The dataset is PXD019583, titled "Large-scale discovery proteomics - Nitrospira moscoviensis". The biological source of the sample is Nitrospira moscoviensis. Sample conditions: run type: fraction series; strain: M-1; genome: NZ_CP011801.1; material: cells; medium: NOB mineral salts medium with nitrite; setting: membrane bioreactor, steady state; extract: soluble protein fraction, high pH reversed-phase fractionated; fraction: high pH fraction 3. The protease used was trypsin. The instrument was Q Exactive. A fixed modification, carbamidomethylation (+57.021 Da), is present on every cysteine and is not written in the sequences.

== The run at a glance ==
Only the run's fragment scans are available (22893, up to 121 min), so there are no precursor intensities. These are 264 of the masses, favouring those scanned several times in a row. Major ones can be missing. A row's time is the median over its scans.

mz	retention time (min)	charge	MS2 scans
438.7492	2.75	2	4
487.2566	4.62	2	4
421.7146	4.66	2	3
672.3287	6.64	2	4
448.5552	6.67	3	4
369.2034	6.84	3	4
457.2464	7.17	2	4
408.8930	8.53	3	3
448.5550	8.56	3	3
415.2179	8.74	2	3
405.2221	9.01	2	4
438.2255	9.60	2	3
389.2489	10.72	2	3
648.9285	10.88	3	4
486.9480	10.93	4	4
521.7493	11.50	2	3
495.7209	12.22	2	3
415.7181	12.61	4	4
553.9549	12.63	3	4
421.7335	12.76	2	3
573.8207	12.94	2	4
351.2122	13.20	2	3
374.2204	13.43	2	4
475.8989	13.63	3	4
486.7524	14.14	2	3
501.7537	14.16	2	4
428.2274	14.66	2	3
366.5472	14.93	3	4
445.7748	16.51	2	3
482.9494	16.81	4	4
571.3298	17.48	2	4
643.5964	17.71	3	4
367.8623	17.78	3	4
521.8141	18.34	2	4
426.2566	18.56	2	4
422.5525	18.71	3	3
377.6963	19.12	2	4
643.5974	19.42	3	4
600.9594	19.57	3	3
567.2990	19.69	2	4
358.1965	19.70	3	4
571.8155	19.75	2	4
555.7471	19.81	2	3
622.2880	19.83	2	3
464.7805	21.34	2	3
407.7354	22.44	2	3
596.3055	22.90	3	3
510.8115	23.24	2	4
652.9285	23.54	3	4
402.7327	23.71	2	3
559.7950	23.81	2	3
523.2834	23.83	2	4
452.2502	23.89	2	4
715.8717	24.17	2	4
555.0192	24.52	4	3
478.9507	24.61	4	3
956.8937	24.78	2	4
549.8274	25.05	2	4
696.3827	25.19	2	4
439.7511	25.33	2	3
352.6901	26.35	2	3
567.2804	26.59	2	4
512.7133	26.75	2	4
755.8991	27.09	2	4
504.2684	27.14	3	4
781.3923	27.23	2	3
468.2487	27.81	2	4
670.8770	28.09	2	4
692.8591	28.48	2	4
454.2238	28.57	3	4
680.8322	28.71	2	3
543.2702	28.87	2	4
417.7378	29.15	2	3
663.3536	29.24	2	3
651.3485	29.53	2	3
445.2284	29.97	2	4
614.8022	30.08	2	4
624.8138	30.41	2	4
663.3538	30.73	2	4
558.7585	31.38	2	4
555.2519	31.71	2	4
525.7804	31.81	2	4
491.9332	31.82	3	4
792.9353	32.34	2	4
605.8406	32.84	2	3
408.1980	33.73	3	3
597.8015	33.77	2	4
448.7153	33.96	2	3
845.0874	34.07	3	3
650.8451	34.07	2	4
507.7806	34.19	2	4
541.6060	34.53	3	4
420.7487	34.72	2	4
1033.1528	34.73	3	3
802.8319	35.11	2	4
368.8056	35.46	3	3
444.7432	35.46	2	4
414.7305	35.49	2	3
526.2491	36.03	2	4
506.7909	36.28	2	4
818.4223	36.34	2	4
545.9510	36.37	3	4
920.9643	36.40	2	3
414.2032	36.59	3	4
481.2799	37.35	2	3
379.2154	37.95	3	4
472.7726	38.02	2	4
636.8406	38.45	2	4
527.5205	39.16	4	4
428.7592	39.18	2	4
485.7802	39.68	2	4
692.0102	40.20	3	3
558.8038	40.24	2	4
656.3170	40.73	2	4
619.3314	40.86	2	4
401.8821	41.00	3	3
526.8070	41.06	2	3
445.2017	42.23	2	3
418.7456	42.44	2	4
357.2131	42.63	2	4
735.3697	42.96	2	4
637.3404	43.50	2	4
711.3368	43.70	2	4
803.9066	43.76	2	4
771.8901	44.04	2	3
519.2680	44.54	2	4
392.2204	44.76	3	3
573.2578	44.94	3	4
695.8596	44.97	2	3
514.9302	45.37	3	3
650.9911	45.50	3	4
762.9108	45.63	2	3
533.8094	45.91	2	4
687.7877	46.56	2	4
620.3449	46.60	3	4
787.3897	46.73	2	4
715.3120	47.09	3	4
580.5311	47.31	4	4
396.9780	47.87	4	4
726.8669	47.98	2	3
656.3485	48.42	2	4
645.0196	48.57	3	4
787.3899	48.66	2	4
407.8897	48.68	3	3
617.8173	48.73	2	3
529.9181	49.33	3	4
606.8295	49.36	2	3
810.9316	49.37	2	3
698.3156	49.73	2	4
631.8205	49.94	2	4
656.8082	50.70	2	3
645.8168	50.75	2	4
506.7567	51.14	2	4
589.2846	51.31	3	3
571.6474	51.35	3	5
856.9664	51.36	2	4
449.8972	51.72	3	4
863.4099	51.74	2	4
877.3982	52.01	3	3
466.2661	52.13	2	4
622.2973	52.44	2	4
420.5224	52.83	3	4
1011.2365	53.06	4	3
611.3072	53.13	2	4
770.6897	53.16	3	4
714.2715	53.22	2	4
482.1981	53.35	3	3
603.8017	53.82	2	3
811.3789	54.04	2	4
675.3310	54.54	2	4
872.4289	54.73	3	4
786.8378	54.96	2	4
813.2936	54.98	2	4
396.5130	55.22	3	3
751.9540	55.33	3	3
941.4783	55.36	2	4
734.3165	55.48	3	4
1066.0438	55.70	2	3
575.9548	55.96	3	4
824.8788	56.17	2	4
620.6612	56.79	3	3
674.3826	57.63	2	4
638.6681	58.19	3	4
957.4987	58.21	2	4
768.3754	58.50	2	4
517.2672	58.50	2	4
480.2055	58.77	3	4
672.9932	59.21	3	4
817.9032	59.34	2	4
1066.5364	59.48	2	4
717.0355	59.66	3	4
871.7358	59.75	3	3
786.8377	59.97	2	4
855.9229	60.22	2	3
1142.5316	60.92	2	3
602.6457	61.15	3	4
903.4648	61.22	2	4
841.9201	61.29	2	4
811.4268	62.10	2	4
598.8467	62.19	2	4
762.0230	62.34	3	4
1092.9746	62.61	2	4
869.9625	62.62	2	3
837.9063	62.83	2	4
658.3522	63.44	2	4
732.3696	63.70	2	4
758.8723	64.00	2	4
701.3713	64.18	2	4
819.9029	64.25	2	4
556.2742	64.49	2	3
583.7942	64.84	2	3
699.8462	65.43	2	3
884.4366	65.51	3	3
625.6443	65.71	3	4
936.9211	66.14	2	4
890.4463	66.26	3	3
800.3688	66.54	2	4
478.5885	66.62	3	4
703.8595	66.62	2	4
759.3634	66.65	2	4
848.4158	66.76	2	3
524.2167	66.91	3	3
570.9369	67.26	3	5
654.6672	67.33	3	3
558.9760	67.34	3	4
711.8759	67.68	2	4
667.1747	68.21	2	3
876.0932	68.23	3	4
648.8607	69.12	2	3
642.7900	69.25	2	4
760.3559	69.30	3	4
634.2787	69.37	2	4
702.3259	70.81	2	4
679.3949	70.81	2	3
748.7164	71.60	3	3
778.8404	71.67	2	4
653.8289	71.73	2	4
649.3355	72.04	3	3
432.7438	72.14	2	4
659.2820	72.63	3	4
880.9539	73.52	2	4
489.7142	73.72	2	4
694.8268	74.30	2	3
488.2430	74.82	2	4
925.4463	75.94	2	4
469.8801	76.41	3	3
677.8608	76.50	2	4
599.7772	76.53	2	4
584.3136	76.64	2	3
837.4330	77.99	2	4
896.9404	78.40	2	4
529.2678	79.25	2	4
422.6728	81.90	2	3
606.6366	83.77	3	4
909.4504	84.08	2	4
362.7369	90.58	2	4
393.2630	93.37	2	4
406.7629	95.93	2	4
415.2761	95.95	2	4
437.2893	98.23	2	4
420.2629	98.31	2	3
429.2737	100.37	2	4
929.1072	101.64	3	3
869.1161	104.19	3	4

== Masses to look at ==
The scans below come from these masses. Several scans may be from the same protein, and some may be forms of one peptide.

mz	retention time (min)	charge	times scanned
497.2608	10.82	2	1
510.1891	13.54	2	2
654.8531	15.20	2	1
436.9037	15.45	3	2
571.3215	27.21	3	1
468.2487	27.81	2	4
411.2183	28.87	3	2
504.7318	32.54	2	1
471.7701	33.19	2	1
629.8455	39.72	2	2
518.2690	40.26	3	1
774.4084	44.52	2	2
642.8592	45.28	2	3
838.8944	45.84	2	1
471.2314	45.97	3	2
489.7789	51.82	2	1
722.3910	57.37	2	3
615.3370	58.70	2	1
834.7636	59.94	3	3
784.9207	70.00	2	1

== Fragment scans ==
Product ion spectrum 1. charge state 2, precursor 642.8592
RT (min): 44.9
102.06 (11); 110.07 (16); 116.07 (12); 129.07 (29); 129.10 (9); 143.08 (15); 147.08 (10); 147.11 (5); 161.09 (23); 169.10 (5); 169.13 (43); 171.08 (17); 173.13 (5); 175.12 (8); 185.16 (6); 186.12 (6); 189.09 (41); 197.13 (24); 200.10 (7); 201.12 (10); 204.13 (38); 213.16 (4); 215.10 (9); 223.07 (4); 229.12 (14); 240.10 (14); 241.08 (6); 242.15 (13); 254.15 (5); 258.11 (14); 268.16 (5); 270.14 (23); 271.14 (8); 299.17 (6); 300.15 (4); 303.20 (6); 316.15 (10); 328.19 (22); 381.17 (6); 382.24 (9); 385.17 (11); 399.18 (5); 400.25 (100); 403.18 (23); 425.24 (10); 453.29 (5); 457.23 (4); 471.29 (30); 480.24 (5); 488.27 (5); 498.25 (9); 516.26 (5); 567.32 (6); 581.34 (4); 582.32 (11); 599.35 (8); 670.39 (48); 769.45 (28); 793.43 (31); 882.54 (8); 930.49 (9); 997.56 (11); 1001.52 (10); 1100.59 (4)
Candidate sequences:
  STVDLVAQAPVGK (very high)
Protein: DUF4398 domain-containing protein (NITMOv2_0279, A0A0K2G6Y9)
Peak identities:
| m/z | ion |
|---|---|
| 147.11 | y1 |
| 204.13 | y2 |
| 303.20 | y3 |
| 400.25 | y4 |
| 471.29 | y5 |
| 599.35 | y6 |
| 670.39 | y7 |
| 769.45 | y8 |
| 882.54 | y9 |
| 997.56 | y10 |
| 189.09 | b2 |
| 403.18 | b4 |
| 516.26 | b5 |
| 129.10 | y1-H2O |
| 186.12 | y2-H2O |
| 382.24 | y4-H2O |
| 582.32 | y6-NH3 |
| 171.08 | b2-H2O |
| 270.14 | b3-H2O |
| 385.17 | b4-H2O |
| 498.25 | b5-H2O |
| 161.09 | a2 |
| 488.27 | a5 |
| 169.10 | int AP |
| 169.13 | int PV-CO |
| 173.13 | int TV-CO |
| 185.16 | int LV-CO |
| 197.13 | int PV |
| 200.10 | int AQ |
| 201.12 | int TV |
| 213.16 | int LV |
| 215.10 | int VD |
| 229.12 | int DL |
| 254.15 | int PVG |
| 268.16 | int APV |
| 271.14 | int AQA |
| 299.17 | int VAQ |
| 316.15 | int TVD |
| 328.19 | int VDL |
Further peaks fit a co-eluting peptide: EQPVLDAAVAHPELAAHR [z=3] - y1 175.12, b2 258.11, y7 793.43, y8 930.49, y9 1001.52, y10 1100.59

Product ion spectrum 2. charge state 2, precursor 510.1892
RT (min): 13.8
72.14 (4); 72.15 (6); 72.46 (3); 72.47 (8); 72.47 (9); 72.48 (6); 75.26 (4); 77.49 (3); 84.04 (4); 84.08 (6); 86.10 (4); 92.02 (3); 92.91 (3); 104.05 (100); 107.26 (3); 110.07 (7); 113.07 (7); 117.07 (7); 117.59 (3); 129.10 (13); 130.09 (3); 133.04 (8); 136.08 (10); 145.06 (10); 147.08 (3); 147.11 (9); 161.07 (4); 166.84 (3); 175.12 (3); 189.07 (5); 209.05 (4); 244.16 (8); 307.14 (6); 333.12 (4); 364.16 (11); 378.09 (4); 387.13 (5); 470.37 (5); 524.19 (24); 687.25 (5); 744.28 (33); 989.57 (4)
Candidate sequences:
  SGMGYCGCK (very high)
Protein: Inosine-5'-monophosphate dehydrogenase (guaB, A0A0K2G9X3)
Peak identities:
| m/z | ion |
|---|---|
| 147.11 | y1 |
| 307.14 | y2 |
| 364.16 | y3 |
| 524.19 | y4 |
| 687.25 | y5 |
| 744.28 | y6 |
| 145.06 | b2 |
| 333.12 | b4 |
| 129.10 | y1-H2O |
| 130.09 | y1-NH3 |
| 117.07 | a2 |
| 161.07 | int GM-CO |
| 189.07 | int GM |
| 378.09 | int CGC |
| 84.08 | Imm-K-NH3 |
| 104.05 | Imm-M |
| 133.04 | Imm-C(cam) |
| 136.08 | Imm-Y |

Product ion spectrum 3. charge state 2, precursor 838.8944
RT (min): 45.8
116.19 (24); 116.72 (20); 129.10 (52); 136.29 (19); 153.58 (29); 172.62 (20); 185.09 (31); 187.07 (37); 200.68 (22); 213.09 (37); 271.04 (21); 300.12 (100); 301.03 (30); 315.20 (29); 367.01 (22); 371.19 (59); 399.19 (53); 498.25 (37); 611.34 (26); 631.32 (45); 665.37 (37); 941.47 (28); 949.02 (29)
Candidate sequences:
  SPDVVICDGTPQQMK selected as M+2 (high)
Protein: Sigma-54 dependent DNA-binding response regulator (NITMOv2_0987, A0A0K2G992)
Peak identities:
| m/z | ion |
|---|---|
| 631.32 | y5 |
| 185.09 | b2 |
| 300.12 | b3 |
| 399.19 | b4 |
| 498.25 | b5 |
| 611.34 | b6 |
| 129.10 | y1-H2O |
| 371.19 | a4 |

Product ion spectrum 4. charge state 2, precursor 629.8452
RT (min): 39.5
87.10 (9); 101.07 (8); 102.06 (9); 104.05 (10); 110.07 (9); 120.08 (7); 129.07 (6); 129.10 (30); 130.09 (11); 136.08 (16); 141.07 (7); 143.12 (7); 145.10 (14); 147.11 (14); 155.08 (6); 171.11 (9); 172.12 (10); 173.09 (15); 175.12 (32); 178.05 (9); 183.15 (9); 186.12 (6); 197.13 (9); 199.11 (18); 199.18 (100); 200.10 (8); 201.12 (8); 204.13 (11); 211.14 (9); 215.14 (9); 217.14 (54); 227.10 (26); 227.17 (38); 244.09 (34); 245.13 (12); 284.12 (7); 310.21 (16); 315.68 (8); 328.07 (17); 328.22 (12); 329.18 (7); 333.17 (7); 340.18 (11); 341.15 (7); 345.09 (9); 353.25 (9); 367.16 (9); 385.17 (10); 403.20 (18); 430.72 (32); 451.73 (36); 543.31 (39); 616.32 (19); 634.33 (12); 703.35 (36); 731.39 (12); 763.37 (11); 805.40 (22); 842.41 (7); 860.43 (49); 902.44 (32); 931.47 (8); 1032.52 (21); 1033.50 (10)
Candidate sequences:
  LITAPEGTSLEK (very high)
Protein: Inosine-5'-monophosphate dehydrogenase (guaB, A0A0K2G9X3)
Peak identities:
| m/z | ion |
|---|---|
| 147.11 | y1 |
| 634.33 | y6 |
| 763.37 | y7 |
| 860.43 | y8 |
| 430.72 | y8++ |
| 931.47 | y9 |
| 1032.52 | y10 |
| 227.17 | b2 |
| 328.22 | b3 |
| 129.10 | y1-H2O |
| 130.09 | y1-NH3 |
| 310.21 | b3-H2O |
| 199.18 | a2 |
| 284.12 | int PEG |
| 385.17 | int PEGT |
| 102.06 | Imm-E |

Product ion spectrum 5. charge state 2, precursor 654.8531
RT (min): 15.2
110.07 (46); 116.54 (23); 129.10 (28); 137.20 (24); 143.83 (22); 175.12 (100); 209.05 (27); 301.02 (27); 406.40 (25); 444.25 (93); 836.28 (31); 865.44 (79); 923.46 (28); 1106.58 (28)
Candidate sequences:
  ITLHREDTPAR (low)
Protein: STAS domain-containing protein (NITMOv2_0023, A0A0K2G7B0), if the peptide is right
Peak identities:
| m/z | ion |
|---|---|
| 175.12 | y1 |
| 444.25 | y4 |
| 865.44 | b7 |
| 110.07 | Imm-H |

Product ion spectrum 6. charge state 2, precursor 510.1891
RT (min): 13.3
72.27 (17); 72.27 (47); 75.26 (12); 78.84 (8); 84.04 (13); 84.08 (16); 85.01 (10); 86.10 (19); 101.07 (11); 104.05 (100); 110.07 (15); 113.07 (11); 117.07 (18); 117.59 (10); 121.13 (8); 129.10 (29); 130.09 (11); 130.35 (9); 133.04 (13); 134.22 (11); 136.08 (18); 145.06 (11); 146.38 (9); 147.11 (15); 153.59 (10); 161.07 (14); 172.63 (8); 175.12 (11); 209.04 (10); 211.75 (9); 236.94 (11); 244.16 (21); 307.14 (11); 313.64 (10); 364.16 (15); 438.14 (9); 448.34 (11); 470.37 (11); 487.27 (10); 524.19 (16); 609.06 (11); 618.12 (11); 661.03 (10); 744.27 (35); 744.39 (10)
Same precursor as scan 2 and at about the same time. Recurring here: that scan's b2, y1, y2, y3, y4 and y6.
Candidate sequences:
  SGMGYCGCK (very high)
Protein: Inosine-5'-monophosphate dehydrogenase (guaB, A0A0K2G9X3)
Peak identities:
| m/z | ion |
|---|---|
| 147.11 | y1 |
| 307.14 | y2 |
| 364.16 | y3 |
| 524.19 | y4 |
| 744.27 | y6 |
| 145.06 | b2 |
| 129.10 | y1-H2O |
| 130.09 | y1-NH3 |
| 117.07 | a2 |
| 84.08 | Imm-K-NH3 |
| 104.05 | Imm-M |
| 133.04 | Imm-C(cam) |
| 136.08 | Imm-Y |

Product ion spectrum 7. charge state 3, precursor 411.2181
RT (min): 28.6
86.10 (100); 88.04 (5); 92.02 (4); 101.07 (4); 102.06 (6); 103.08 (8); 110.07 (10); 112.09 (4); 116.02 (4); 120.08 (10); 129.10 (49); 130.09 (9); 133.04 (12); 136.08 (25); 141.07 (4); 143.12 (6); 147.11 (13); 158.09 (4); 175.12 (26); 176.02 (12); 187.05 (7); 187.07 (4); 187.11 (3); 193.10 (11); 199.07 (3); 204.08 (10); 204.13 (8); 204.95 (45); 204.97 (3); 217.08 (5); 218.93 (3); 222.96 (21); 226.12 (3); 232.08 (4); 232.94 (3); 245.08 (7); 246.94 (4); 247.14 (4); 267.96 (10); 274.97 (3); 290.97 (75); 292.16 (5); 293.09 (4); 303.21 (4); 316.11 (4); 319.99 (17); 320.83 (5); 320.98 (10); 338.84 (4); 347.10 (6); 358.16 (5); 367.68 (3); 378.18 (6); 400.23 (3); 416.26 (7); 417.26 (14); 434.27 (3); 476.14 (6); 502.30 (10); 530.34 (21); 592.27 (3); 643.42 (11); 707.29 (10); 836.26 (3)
Candidate sequences:
  CADELILNKR (very high)
Protein: Putative P-loop guanosine triphosphatase, CobW-like (NITMOv2_3444, A0A0K2GFW2)
Peak identities:
| m/z | ion |
|---|---|
| 175.12 | y1 |
| 303.21 | y2 |
| 417.26 | y3 |
| 530.34 | y4 |
| 643.42 | y5 |
| 232.08 | b2 |
| 347.10 | b3 |
| 476.14 | b4 |
| 158.09 | y1-NH3 |
| 400.23 | y3-NH3 |
| 434.27 | y7-H2O++ |
| 133.04 | a1 |
| 204.08 | a2 |
| 316.11 | int ADE |
| 358.16 | int DEL |
| 86.10 | Imm-L/I |
| 88.04 | Imm-D |
| 102.06 | Imm-E |
| 112.09 | Imm-R-NH3 |

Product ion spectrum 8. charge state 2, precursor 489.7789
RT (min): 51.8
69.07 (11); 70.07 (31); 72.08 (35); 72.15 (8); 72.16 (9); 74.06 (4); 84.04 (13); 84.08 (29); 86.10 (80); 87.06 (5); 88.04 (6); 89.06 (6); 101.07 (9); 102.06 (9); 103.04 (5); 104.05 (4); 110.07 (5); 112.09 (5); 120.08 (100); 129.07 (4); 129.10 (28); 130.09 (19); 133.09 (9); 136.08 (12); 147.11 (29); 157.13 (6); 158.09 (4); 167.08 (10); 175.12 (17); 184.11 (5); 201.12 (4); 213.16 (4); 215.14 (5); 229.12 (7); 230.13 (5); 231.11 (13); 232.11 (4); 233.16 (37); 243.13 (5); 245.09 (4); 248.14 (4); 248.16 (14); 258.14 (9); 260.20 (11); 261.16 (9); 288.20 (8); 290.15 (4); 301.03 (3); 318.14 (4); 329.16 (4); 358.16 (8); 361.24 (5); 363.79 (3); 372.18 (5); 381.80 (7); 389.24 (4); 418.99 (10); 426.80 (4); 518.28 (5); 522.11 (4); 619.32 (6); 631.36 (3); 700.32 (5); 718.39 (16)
Candidate sequences:
  FLVEEITK (high)
Protein: STAS domain-containing protein (NITMOv2_0023, A0A0K2G7B0)
Peak identities:
| m/z | ion |
|---|---|
| 147.11 | y1 |
| 248.16 | y2 |
| 361.24 | y3 |
| 619.32 | y5 |
| 718.39 | y6 |
| 261.16 | b2 |
| 129.10 | y1-H2O |
| 130.09 | y1-NH3 |
| 233.16 | a2 |
| 201.12 | int VE-CO |
| 213.16 | int LV |
| 215.14 | int IT |
| 229.12 | int VE |
| 243.13 | int EI |
| 358.16 | int VEE |
| 372.18 | int EEI |
| 72.08 | Imm-V |
| 74.06 | Imm-T |
| 84.04 | Imm-E-H2O |
| 84.08 | Imm-K-NH3 |
| 86.10 | Imm-L/I |
| 102.06 | Imm-E |
| 120.08 | Imm-F |

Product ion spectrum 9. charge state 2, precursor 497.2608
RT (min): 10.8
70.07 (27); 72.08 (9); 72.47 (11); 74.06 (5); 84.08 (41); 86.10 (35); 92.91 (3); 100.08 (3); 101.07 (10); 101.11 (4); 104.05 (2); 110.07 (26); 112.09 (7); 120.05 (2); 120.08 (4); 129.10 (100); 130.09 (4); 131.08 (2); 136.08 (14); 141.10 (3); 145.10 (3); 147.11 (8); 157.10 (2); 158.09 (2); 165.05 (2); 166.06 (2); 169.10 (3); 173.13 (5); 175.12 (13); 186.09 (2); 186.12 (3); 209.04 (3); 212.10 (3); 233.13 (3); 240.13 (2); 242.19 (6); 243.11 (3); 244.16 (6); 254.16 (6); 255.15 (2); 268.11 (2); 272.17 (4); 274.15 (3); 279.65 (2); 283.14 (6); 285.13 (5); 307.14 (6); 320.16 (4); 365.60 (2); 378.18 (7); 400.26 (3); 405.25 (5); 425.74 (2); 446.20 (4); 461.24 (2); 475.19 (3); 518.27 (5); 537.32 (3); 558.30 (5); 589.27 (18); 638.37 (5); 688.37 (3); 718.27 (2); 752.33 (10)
Candidate sequences:
  IKYPNACK (very high)
Protein: Inosine-5'-monophosphate dehydrogenase (guaB, A0A0K2G9X3)
Peak identities:
| m/z | ion |
|---|---|
| 147.11 | y1 |
| 307.14 | y2 |
| 378.18 | y3 |
| 589.27 | y5 |
| 752.33 | y6 |
| 242.19 | b2 |
| 405.25 | b3 |
| 129.10 | y1-H2O |
| 130.09 | y1-NH3 |
| 475.19 | y4-NH3 |
| 283.14 | int PNA |
| 446.20 | int YPNA |
| 70.07 | Imm-P |
| 84.08 | Imm-K-NH3 |
| 86.10 | Imm-L/I |
| 101.11 | Imm-K |
| 136.08 | Imm-Y |

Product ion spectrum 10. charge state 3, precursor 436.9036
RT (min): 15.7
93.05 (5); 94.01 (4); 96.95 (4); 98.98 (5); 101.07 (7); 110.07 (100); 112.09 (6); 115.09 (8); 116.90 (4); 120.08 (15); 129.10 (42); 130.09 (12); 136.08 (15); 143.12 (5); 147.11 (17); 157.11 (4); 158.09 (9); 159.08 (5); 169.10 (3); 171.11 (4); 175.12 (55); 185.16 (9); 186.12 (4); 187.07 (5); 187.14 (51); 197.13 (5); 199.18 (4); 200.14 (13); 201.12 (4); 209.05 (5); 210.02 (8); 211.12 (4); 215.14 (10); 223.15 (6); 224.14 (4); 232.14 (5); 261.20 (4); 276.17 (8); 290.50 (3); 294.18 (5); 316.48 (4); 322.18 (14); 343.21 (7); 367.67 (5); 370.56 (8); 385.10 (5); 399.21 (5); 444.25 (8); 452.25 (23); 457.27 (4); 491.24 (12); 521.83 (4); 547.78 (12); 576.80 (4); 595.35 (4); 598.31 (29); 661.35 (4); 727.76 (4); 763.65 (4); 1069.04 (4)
Candidate sequences:
  ITLHREDTPAR (very high)
Protein: STAS domain-containing protein (NITMOv2_0023, A0A0K2G7B0)
Peak identities:
| m/z | ion |
|---|---|
| 175.12 | y1 |
| 343.21 | y3 |
| 444.25 | y4 |
| 491.24 | y8++ |
| 547.78 | y9++ |
| 598.31 | y10++ |
| 399.21 | y10+++ |
| 215.14 | b2 |
| 157.11 | y1-H2O |
| 158.09 | y1-NH3 |
| 197.13 | b2-H2O |
| 224.14 | b4-H2O++ |
| 187.14 | a2 |
| 169.10 | int PA |
| 110.07 | Imm-H |
| 112.09 | Imm-R-NH3 |

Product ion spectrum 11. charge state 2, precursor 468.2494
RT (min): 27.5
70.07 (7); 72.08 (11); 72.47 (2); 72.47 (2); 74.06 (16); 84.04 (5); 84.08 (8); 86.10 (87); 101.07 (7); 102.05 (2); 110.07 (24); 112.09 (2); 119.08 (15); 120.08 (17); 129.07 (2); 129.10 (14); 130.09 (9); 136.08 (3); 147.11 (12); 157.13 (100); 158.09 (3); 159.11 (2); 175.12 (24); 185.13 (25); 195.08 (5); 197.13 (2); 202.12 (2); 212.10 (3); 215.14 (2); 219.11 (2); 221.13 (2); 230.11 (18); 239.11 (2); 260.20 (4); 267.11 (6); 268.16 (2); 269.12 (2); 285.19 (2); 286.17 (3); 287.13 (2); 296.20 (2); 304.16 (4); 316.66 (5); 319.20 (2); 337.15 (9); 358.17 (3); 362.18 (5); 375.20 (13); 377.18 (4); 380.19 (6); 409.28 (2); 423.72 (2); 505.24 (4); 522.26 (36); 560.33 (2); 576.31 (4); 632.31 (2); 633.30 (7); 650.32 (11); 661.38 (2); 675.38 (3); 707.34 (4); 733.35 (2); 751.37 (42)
Candidate sequences:
  AITQFAER (very high)
Protein: Putative Oxidoreductase, Gfo/Idh/MocA family (NITMOv2_3534, A0A0K2GG66)
Peak identities:
| m/z | ion |
|---|---|
| 175.12 | y1 |
| 304.16 | y2 |
| 375.20 | y3 |
| 522.26 | y4 |
| 650.32 | y5 |
| 751.37 | y6 |
| 185.13 | b2 |
| 286.17 | b3 |
| 158.09 | y1-NH3 |
| 287.13 | y2-NH3 |
| 358.17 | y3-NH3 |
| 505.24 | y4-NH3 |
| 632.31 | y5-H2O |
| 633.30 | y5-NH3 |
| 316.66 | y5-H2O++ |
| 733.35 | y6-H2O |
| 423.72 | y7-H2O++ |
| 268.16 | b3-H2O |
| 157.13 | a2 |
| 197.13 | int IT-H2O |
| 202.12 | int TQ-CO |
| 212.10 | int TQ-H2O |
| 215.14 | int IT |
| 219.11 | int FA |
| 230.11 | int TQ |
| 377.18 | int TQF |
| 74.06 | Imm-T |
| 84.04 | Imm-E-H2O |
| 86.10 | Imm-L/I |
| 101.07 | Imm-Q |
| 102.05 | Imm-E |
| 112.09 | Imm-R-NH3 |
| 120.08 | Imm-F |

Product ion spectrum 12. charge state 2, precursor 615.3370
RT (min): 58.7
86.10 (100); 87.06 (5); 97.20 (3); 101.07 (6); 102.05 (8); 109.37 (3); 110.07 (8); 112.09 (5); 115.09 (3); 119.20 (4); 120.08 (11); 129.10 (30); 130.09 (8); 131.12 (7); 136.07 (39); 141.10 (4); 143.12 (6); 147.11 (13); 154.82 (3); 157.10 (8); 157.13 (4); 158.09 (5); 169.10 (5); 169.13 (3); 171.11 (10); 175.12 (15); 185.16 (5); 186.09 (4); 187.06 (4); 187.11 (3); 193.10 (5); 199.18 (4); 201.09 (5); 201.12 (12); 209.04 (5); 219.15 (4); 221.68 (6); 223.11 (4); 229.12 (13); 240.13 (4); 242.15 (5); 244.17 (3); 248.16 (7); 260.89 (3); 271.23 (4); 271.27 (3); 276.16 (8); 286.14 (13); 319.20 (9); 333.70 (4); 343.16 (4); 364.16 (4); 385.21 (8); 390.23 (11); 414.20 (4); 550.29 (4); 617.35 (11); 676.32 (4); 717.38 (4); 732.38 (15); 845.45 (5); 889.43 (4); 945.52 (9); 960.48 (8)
Candidate sequences: unidentified

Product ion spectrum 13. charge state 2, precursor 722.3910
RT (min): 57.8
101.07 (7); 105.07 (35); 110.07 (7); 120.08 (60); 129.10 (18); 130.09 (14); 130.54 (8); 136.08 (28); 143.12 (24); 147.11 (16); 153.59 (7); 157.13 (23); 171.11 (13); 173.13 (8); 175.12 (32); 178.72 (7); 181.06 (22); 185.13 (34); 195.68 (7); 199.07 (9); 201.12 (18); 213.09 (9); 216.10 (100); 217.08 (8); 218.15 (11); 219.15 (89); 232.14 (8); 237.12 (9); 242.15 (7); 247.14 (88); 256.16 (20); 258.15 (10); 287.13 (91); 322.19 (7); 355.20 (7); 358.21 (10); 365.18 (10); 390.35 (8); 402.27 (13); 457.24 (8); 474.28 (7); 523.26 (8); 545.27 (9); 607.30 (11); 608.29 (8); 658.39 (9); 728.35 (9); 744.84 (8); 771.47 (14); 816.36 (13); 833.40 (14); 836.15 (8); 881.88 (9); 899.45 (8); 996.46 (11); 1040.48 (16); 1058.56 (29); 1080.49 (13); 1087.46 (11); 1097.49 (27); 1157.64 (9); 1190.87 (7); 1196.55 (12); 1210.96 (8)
Candidate sequences:
  SQAVSAEIQQALAK (very high)
Protein: DUF4398 domain-containing protein (NITMOv2_0279, A0A0K2G6Y9)
Peak identities:
| m/z | ion |
|---|---|
| 147.11 | y1 |
| 218.15 | y2 |
| 402.27 | y4 |
| 658.39 | y6 |
| 771.47 | y7 |
| 1058.56 | y10 |
| 1157.64 | y11 |
| 216.10 | b2 |
| 287.13 | b3 |
| 129.10 | y1-H2O |
| 130.09 | y1-NH3 |
| 201.12 | y2-NH3 |
| 199.07 | b2-NH3 |
| 256.16 | int ALA |
| 258.15 | int AVS |
| 101.07 | Imm-Q |

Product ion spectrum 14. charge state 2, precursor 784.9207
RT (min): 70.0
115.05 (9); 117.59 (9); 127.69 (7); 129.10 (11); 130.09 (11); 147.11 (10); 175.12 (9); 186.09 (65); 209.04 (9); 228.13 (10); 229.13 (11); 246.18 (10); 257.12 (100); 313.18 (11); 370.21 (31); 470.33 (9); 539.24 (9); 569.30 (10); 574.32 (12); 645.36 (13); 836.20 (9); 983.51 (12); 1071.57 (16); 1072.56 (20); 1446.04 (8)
Candidate sequences:
  [Carbamyl]-AAALQAQQVAQEAVK (high)
Protein: DUF4398 domain-containing protein (NITMOv2_0279, A0A0K2G6Y9)
Peak identities:
| m/z | ion |
|---|---|
| 147.11 | y1 |
| 246.18 | y2 |
| 574.32 | y5 |
| 645.36 | y6 |
| 1071.57 | y10 |
| 115.05 | b1 |
| 186.09 | b2 |
| 257.12 | b3 |
| 370.21 | b4 |
| 569.30 | b6 |
| 129.10 | y1-H2O |
| 130.09 | y1-NH3 |
| 983.51 | y9-NH3 |
| 229.13 | a3 |
| 228.13 | int QV |
| 313.18 | int ALQ |

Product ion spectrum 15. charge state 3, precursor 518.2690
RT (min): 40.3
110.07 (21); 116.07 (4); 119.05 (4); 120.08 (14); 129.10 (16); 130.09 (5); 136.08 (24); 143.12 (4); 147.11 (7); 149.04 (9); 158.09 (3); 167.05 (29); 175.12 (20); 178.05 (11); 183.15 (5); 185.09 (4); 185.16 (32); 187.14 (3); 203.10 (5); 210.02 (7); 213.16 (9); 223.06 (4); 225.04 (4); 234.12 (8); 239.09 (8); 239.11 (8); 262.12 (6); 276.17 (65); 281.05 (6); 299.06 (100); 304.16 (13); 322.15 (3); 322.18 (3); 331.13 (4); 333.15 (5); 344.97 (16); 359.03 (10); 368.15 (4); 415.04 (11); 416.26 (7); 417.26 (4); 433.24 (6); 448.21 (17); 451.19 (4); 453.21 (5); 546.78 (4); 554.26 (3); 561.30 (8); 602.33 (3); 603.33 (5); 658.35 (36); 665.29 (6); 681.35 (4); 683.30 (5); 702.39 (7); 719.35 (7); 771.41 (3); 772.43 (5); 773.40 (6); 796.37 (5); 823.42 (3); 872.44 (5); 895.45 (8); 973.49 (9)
Candidate sequences:
  VLETHTVDPLGDTR (very high)
Protein: Sigma-54 dependent DNA-binding response regulator (NITMOv2_0987, A0A0K2G992)
Peak identities:
| m/z | ion |
|---|---|
| 175.12 | y1 |
| 276.17 | y2 |
| 448.21 | y4 |
| 561.30 | y5 |
| 658.35 | y6 |
| 872.44 | y8 |
| 973.49 | y9 |
| 213.16 | b2 |
| 681.35 | b6 |
| 895.45 | b8 |
| 158.09 | y1-NH3 |
| 546.78 | y10-H2O++ |
| 185.16 | a2 |
| 368.15 | int ETH |
| 453.21 | int HTVD |
| 110.07 | Imm-H |

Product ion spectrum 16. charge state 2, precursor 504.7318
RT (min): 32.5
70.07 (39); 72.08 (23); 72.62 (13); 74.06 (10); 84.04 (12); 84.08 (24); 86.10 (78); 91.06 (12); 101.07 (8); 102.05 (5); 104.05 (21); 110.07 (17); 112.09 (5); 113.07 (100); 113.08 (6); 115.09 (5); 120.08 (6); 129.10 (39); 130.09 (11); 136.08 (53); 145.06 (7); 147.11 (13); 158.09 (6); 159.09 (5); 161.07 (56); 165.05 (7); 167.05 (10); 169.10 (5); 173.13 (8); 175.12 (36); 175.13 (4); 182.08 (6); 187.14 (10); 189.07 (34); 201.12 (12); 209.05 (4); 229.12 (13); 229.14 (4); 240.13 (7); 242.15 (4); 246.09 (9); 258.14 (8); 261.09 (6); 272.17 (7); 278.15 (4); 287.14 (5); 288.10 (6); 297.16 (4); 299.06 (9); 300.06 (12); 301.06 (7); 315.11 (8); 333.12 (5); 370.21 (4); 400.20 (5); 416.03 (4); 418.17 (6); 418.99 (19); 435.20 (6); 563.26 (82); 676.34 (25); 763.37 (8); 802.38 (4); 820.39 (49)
Candidate sequences:
  GMGSIGAMER (very high)
Protein: Inosine-5'-monophosphate dehydrogenase (guaB, A0A0K2G9X3)
Peak identities:
| m/z | ion |
|---|---|
| 175.12 | y1 |
| 435.20 | y3 |
| 563.26 | y5 |
| 676.34 | y6 |
| 763.37 | y7 |
| 820.39 | y8 |
| 189.07 | b2 |
| 246.09 | b3 |
| 333.12 | b4 |
| 158.09 | y1-NH3 |
| 287.14 | y2-NH3 |
| 418.17 | y3-NH3 |
| 802.38 | y8-H2O |
| 315.11 | b4-H2O |
| 161.07 | a2 |
| 145.06 | int GS |
| 173.13 | int SI-CO |
| 201.12 | int SI |
| 240.13 | int GSI-H2O |
| 242.15 | int IGA |
| 258.14 | int GSI |
| 261.09 | int ME |
| 84.04 | Imm-E-H2O |
| 86.10 | Imm-L/I |
| 102.05 | Imm-E |
| 104.05 | Imm-M |
| 112.09 | Imm-R-NH3 |

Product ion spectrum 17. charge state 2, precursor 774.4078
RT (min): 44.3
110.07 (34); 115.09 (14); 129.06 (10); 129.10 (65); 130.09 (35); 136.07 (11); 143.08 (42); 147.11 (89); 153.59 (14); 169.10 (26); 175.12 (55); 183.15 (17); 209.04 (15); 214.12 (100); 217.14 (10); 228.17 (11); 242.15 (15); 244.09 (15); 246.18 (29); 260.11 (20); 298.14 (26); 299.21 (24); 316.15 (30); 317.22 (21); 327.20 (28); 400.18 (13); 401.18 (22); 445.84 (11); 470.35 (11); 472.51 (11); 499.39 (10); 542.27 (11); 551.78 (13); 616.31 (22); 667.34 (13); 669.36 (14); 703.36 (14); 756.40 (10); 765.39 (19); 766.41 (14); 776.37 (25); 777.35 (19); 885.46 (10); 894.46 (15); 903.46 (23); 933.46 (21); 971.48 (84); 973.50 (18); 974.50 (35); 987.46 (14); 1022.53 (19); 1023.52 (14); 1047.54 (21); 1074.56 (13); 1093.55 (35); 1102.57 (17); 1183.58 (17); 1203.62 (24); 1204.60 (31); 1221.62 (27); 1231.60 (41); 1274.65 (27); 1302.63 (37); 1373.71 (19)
Candidate sequences: unknown

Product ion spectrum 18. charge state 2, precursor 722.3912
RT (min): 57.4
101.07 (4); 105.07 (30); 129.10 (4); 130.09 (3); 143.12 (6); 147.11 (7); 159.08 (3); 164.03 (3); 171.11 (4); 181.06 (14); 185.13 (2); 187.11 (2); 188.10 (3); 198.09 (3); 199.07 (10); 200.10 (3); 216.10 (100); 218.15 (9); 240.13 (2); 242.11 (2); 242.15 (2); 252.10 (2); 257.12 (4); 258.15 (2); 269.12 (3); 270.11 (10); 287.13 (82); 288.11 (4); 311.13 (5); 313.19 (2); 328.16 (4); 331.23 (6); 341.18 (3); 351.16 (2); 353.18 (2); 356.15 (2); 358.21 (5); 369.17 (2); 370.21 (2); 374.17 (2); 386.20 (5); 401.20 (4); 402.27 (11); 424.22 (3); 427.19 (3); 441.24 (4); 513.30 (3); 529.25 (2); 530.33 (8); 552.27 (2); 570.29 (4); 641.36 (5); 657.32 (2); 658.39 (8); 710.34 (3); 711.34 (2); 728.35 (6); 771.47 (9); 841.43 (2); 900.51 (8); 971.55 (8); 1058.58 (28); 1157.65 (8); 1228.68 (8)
Same precursor as scan 13 and at about the same time. The peaks in common include scan 13's b3, y1, y2, y4, y6, y7, y10 and y11.
Candidate sequences:
  SQAVSAEIQQALAK (very high)
Protein: DUF4398 domain-containing protein (NITMOv2_0279, A0A0K2G6Y9)
Peak identities:
| m/z | ion |
|---|---|
| 147.11 | y1 |
| 218.15 | y2 |
| 331.23 | y3 |
| 402.27 | y4 |
| 530.33 | y5 |
| 658.39 | y6 |
| 771.47 | y7 |
| 900.51 | y8 |
| 971.55 | y9 |
| 1058.58 | y10 |
| 1157.65 | y11 |
| 1228.68 | y12 |
| 216.10 | b2 |
| 287.13 | b3 |
| 386.20 | b4 |
| 129.10 | y1-H2O |
| 130.09 | y1-NH3 |
| 513.30 | y5-NH3 |
| 641.36 | y6-NH3 |
| 198.09 | b2-H2O |
| 199.07 | b2-NH3 |
| 269.12 | b3-H2O |
| 270.11 | b3-NH3 |
| 369.17 | b4-NH3 |
| 188.10 | a2 |
| 358.21 | a4 |
| 143.12 | int AV-CO |
| 159.08 | int SA |
| 171.11 | int AV |
| 185.13 | int AL |
| 187.11 | int VS |
| 200.10 | int QA |
| 240.13 | int AVS-H2O |
| 242.15 | int IQ |
| 257.12 | int QQ |
| 258.15 | int AVS |
| 288.11 | int SAE |
| 313.19 | int QAL |
| 328.16 | int QQA |
| 370.21 | int IQQ |
| 401.20 | int SAEI |
| 441.24 | int IQQA |
| 101.07 | Imm-Q |

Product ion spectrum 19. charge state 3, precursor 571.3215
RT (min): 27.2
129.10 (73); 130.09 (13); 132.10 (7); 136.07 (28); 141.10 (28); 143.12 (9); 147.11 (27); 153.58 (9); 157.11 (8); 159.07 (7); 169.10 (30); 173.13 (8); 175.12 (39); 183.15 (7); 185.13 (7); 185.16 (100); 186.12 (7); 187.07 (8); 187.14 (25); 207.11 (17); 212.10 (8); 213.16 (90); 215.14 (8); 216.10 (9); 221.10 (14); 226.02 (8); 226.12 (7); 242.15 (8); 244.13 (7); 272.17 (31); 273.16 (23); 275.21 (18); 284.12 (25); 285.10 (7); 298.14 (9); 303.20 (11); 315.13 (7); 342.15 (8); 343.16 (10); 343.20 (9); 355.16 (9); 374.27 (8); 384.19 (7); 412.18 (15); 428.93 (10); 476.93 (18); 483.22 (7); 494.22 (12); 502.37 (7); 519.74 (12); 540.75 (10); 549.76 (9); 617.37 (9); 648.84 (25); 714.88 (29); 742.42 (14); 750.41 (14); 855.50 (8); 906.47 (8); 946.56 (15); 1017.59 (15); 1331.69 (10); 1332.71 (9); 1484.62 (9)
Candidate sequences:
  VLAPADQATEVDKVKK (very high)
Protein: Inosine-5'-monophosphate dehydrogenase (guaB, A0A0K2G9X3)
Peak identities:
| m/z | ion |
|---|---|
| 147.11 | y1 |
| 275.21 | y2 |
| 374.27 | y3 |
| 502.37 | y4 |
| 946.56 | y8 |
| 1017.59 | y9 |
| 1331.69 | y12 |
| 714.88 | y13++ |
| 476.93 | y13+++ |
| 750.41 | y14++ |
| 213.16 | b2 |
| 129.10 | y1-H2O |
| 130.09 | y1-NH3 |
| 185.16 | a2 |
| 284.12 | int PAD |
| 315.13 | int ADQ |
| 343.20 | int VDK |
| 355.16 | int APAD |
| 412.18 | int PADQ |
| 483.22 | int PADQA |

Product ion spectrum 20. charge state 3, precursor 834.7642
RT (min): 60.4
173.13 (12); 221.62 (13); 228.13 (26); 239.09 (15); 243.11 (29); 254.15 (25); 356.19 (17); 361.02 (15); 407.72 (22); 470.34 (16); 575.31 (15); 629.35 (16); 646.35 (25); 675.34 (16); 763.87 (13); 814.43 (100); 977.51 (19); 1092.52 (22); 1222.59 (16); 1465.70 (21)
Candidate sequences:
  ASLNQVQIAIDKEDYPAAQTQAK (high)
Protein: DUF4398 domain-containing protein (NITMOv2_0279, A0A0K2G6Y9)
Peak identities:
| m/z | ion |
|---|---|
| 575.31 | y5 |
| 646.35 | y6 |
| 814.43 | y8 |
| 407.72 | y8++ |
| 977.51 | y9 |
| 1092.52 | y10 |
| 675.34 | y12++ |
| 254.15 | b3-H2O |
| 228.13 | int LN |
| 243.11 | int NQ |

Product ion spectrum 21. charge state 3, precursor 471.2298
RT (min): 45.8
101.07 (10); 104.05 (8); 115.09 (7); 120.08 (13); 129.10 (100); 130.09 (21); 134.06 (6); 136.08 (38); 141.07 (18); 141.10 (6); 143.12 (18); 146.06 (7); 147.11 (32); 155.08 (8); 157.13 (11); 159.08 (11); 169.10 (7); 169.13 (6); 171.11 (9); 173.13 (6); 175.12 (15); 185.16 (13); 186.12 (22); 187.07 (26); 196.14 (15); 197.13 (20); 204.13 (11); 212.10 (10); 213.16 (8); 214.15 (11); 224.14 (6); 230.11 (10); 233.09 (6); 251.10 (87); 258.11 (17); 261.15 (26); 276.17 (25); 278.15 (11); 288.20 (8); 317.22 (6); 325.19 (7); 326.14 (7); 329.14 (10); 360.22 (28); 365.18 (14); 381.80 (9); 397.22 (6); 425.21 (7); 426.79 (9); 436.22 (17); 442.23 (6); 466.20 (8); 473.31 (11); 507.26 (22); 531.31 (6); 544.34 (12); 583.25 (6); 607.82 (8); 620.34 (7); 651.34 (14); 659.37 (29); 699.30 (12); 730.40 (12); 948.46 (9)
Candidate sequences:
  DYGKAEQLAASMK (high)
Protein: DUF4398 domain-containing protein (NITMOv2_0279, A0A0K2G6Y9)
Peak identities:
| m/z | ion |
|---|---|
| 147.11 | y1 |
| 278.15 | y2 |
| 365.18 | y3 |
| 436.22 | y4 |
| 507.26 | y5 |
| 620.34 | y6 |
| 129.10 | y1-H2O |
| 130.09 | y1-NH3 |
| 251.10 | a2 |
| 212.10 | int AAS-H2O |
| 230.11 | int AAS |
| 329.14 | int AEQ |
| 442.23 | int AEQL |
| 101.07 | Imm-Q |
| 104.05 | Imm-M |
| 136.08 | Imm-Y |

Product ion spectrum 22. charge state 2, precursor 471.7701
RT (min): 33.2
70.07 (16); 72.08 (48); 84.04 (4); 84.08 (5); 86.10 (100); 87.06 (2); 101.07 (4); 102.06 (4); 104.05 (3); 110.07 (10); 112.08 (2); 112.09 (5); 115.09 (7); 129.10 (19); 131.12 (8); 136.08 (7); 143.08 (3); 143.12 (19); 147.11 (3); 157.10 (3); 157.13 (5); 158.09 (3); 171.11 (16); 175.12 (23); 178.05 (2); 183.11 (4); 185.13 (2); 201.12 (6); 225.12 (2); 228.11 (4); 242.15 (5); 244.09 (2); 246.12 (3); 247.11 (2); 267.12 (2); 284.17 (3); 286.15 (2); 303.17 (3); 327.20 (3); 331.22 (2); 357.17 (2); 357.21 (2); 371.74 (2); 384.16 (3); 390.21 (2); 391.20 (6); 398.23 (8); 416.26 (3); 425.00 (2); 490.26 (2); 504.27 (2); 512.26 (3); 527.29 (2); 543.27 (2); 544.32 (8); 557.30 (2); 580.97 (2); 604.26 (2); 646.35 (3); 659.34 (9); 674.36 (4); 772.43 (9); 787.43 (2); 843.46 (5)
Candidate sequences:
  VALDQLQR (very high)
Protein: LexA repressor (lexA, A0A0K2GBJ9)
Peak identities:
| m/z | ion |
|---|---|
| 175.12 | y1 |
| 303.17 | y2 |
| 416.26 | y3 |
| 544.32 | y4 |
| 659.34 | y5 |
| 772.43 | y6 |
| 843.46 | y7 |
| 171.11 | b2 |
| 158.09 | y1-NH3 |
| 286.15 | y2-NH3 |
| 143.12 | a2 |
| 157.13 | int AL-CO |
| 185.13 | int AL |
| 242.15 | int QL |
| 244.09 | int DQ |
| 357.17 | int LDQ |
| 72.08 | Imm-V |
| 84.04 | Imm-Q-NH3 |
| 86.10 | Imm-L/I |
| 101.07 | Imm-Q |
| 112.09 | Imm-R-NH3 |

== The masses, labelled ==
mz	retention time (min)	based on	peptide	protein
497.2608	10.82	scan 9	IKYPNACK	guaB
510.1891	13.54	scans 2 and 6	SGMGYCGCK	guaB
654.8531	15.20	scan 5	ITLHREDTPAR (uncertain)	STAS domain-containing protein (A0A0K2G7B0), if the peptide is right
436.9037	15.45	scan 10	ITLHREDTPAR	STAS domain-containing protein (A0A0K2G7B0)
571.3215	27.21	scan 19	VLAPADQATEVDKVKK	guaB
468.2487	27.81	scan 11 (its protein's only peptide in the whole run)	AITQFAER	Putative Oxidoreductase, Gfo/Idh/MocA family (A0A0K2GG66) (rests on one peptide)
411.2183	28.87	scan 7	CADELILNKR	Putative P-loop guanosine triphosphatase, CobW-like (A0A0K2GFW2)
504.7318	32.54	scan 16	GMGSIGAMER	guaB
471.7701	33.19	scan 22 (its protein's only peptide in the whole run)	VALDQLQR	lexA (rests on one peptide)
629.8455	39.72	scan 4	LITAPEGTSLEK	guaB
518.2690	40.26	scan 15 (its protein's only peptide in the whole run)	VLETHTVDPLGDTR	Sigma-54 dependent DNA-binding response regulator (A0A0K2G992) (rests on one peptide)
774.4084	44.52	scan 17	not assigned	-
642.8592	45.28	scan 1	STVDLVAQAPVGK	DUF4398 domain-containing protein (A0A0K2G6Y9)
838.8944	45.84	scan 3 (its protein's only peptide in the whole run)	SPDVVICDGTPQQMK selected as M+2	Sigma-54 dependent DNA-binding response regulator (A0A0K2G992) (rests on one peptide)
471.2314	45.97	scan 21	DYGKAEQLAASMK	DUF4398 domain-containing protein (A0A0K2G6Y9)
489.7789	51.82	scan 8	FLVEEITK	STAS domain-containing protein (A0A0K2G7B0)
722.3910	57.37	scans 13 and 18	SQAVSAEIQQALAK	DUF4398 domain-containing protein (A0A0K2G6Y9)
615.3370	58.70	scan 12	not assigned	-
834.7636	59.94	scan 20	ASLNQVQIAIDKEDYPAAQTQAK	DUF4398 domain-containing protein (A0A0K2G6Y9)
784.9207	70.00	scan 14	[Carbamyl]-AAALQAQQVAQEAVK	DUF4398 domain-containing protein (A0A0K2G6Y9)

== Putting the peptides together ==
- Scans 1, 13, 14, 18, 20 and 21: 5 peptides of DUF4398 domain-containing protein (NITMOv2_0279, A0A0K2G6Y9). These scans cover residues 78-90, 109-136, 153-175 and 181-194 of its 206 residues.
- Scans 2, 4, 6, 9, 16 and 19: 5 peptides of Inosine-5'-monophosphate dehydrogenase (guaB, A0A0K2G9X3). These scans cover residues 74-89, 158-169, 204-211, 386-395 and 439-447 of its 488 residues.
- Scans 3 and 15: 2 peptides of Sigma-54 dependent DNA-binding response regulator (NITMOv2_0987, A0A0K2G992). These scans cover residues 46-60 and 249-262 of its 446 residues.
- Scans 8 and 10: 2 peptides of STAS domain-containing protein (NITMOv2_0023, A0A0K2G7B0). These scans cover residues 4-14 and 80-87 of its 91 residues. Scan 5 may belong here too.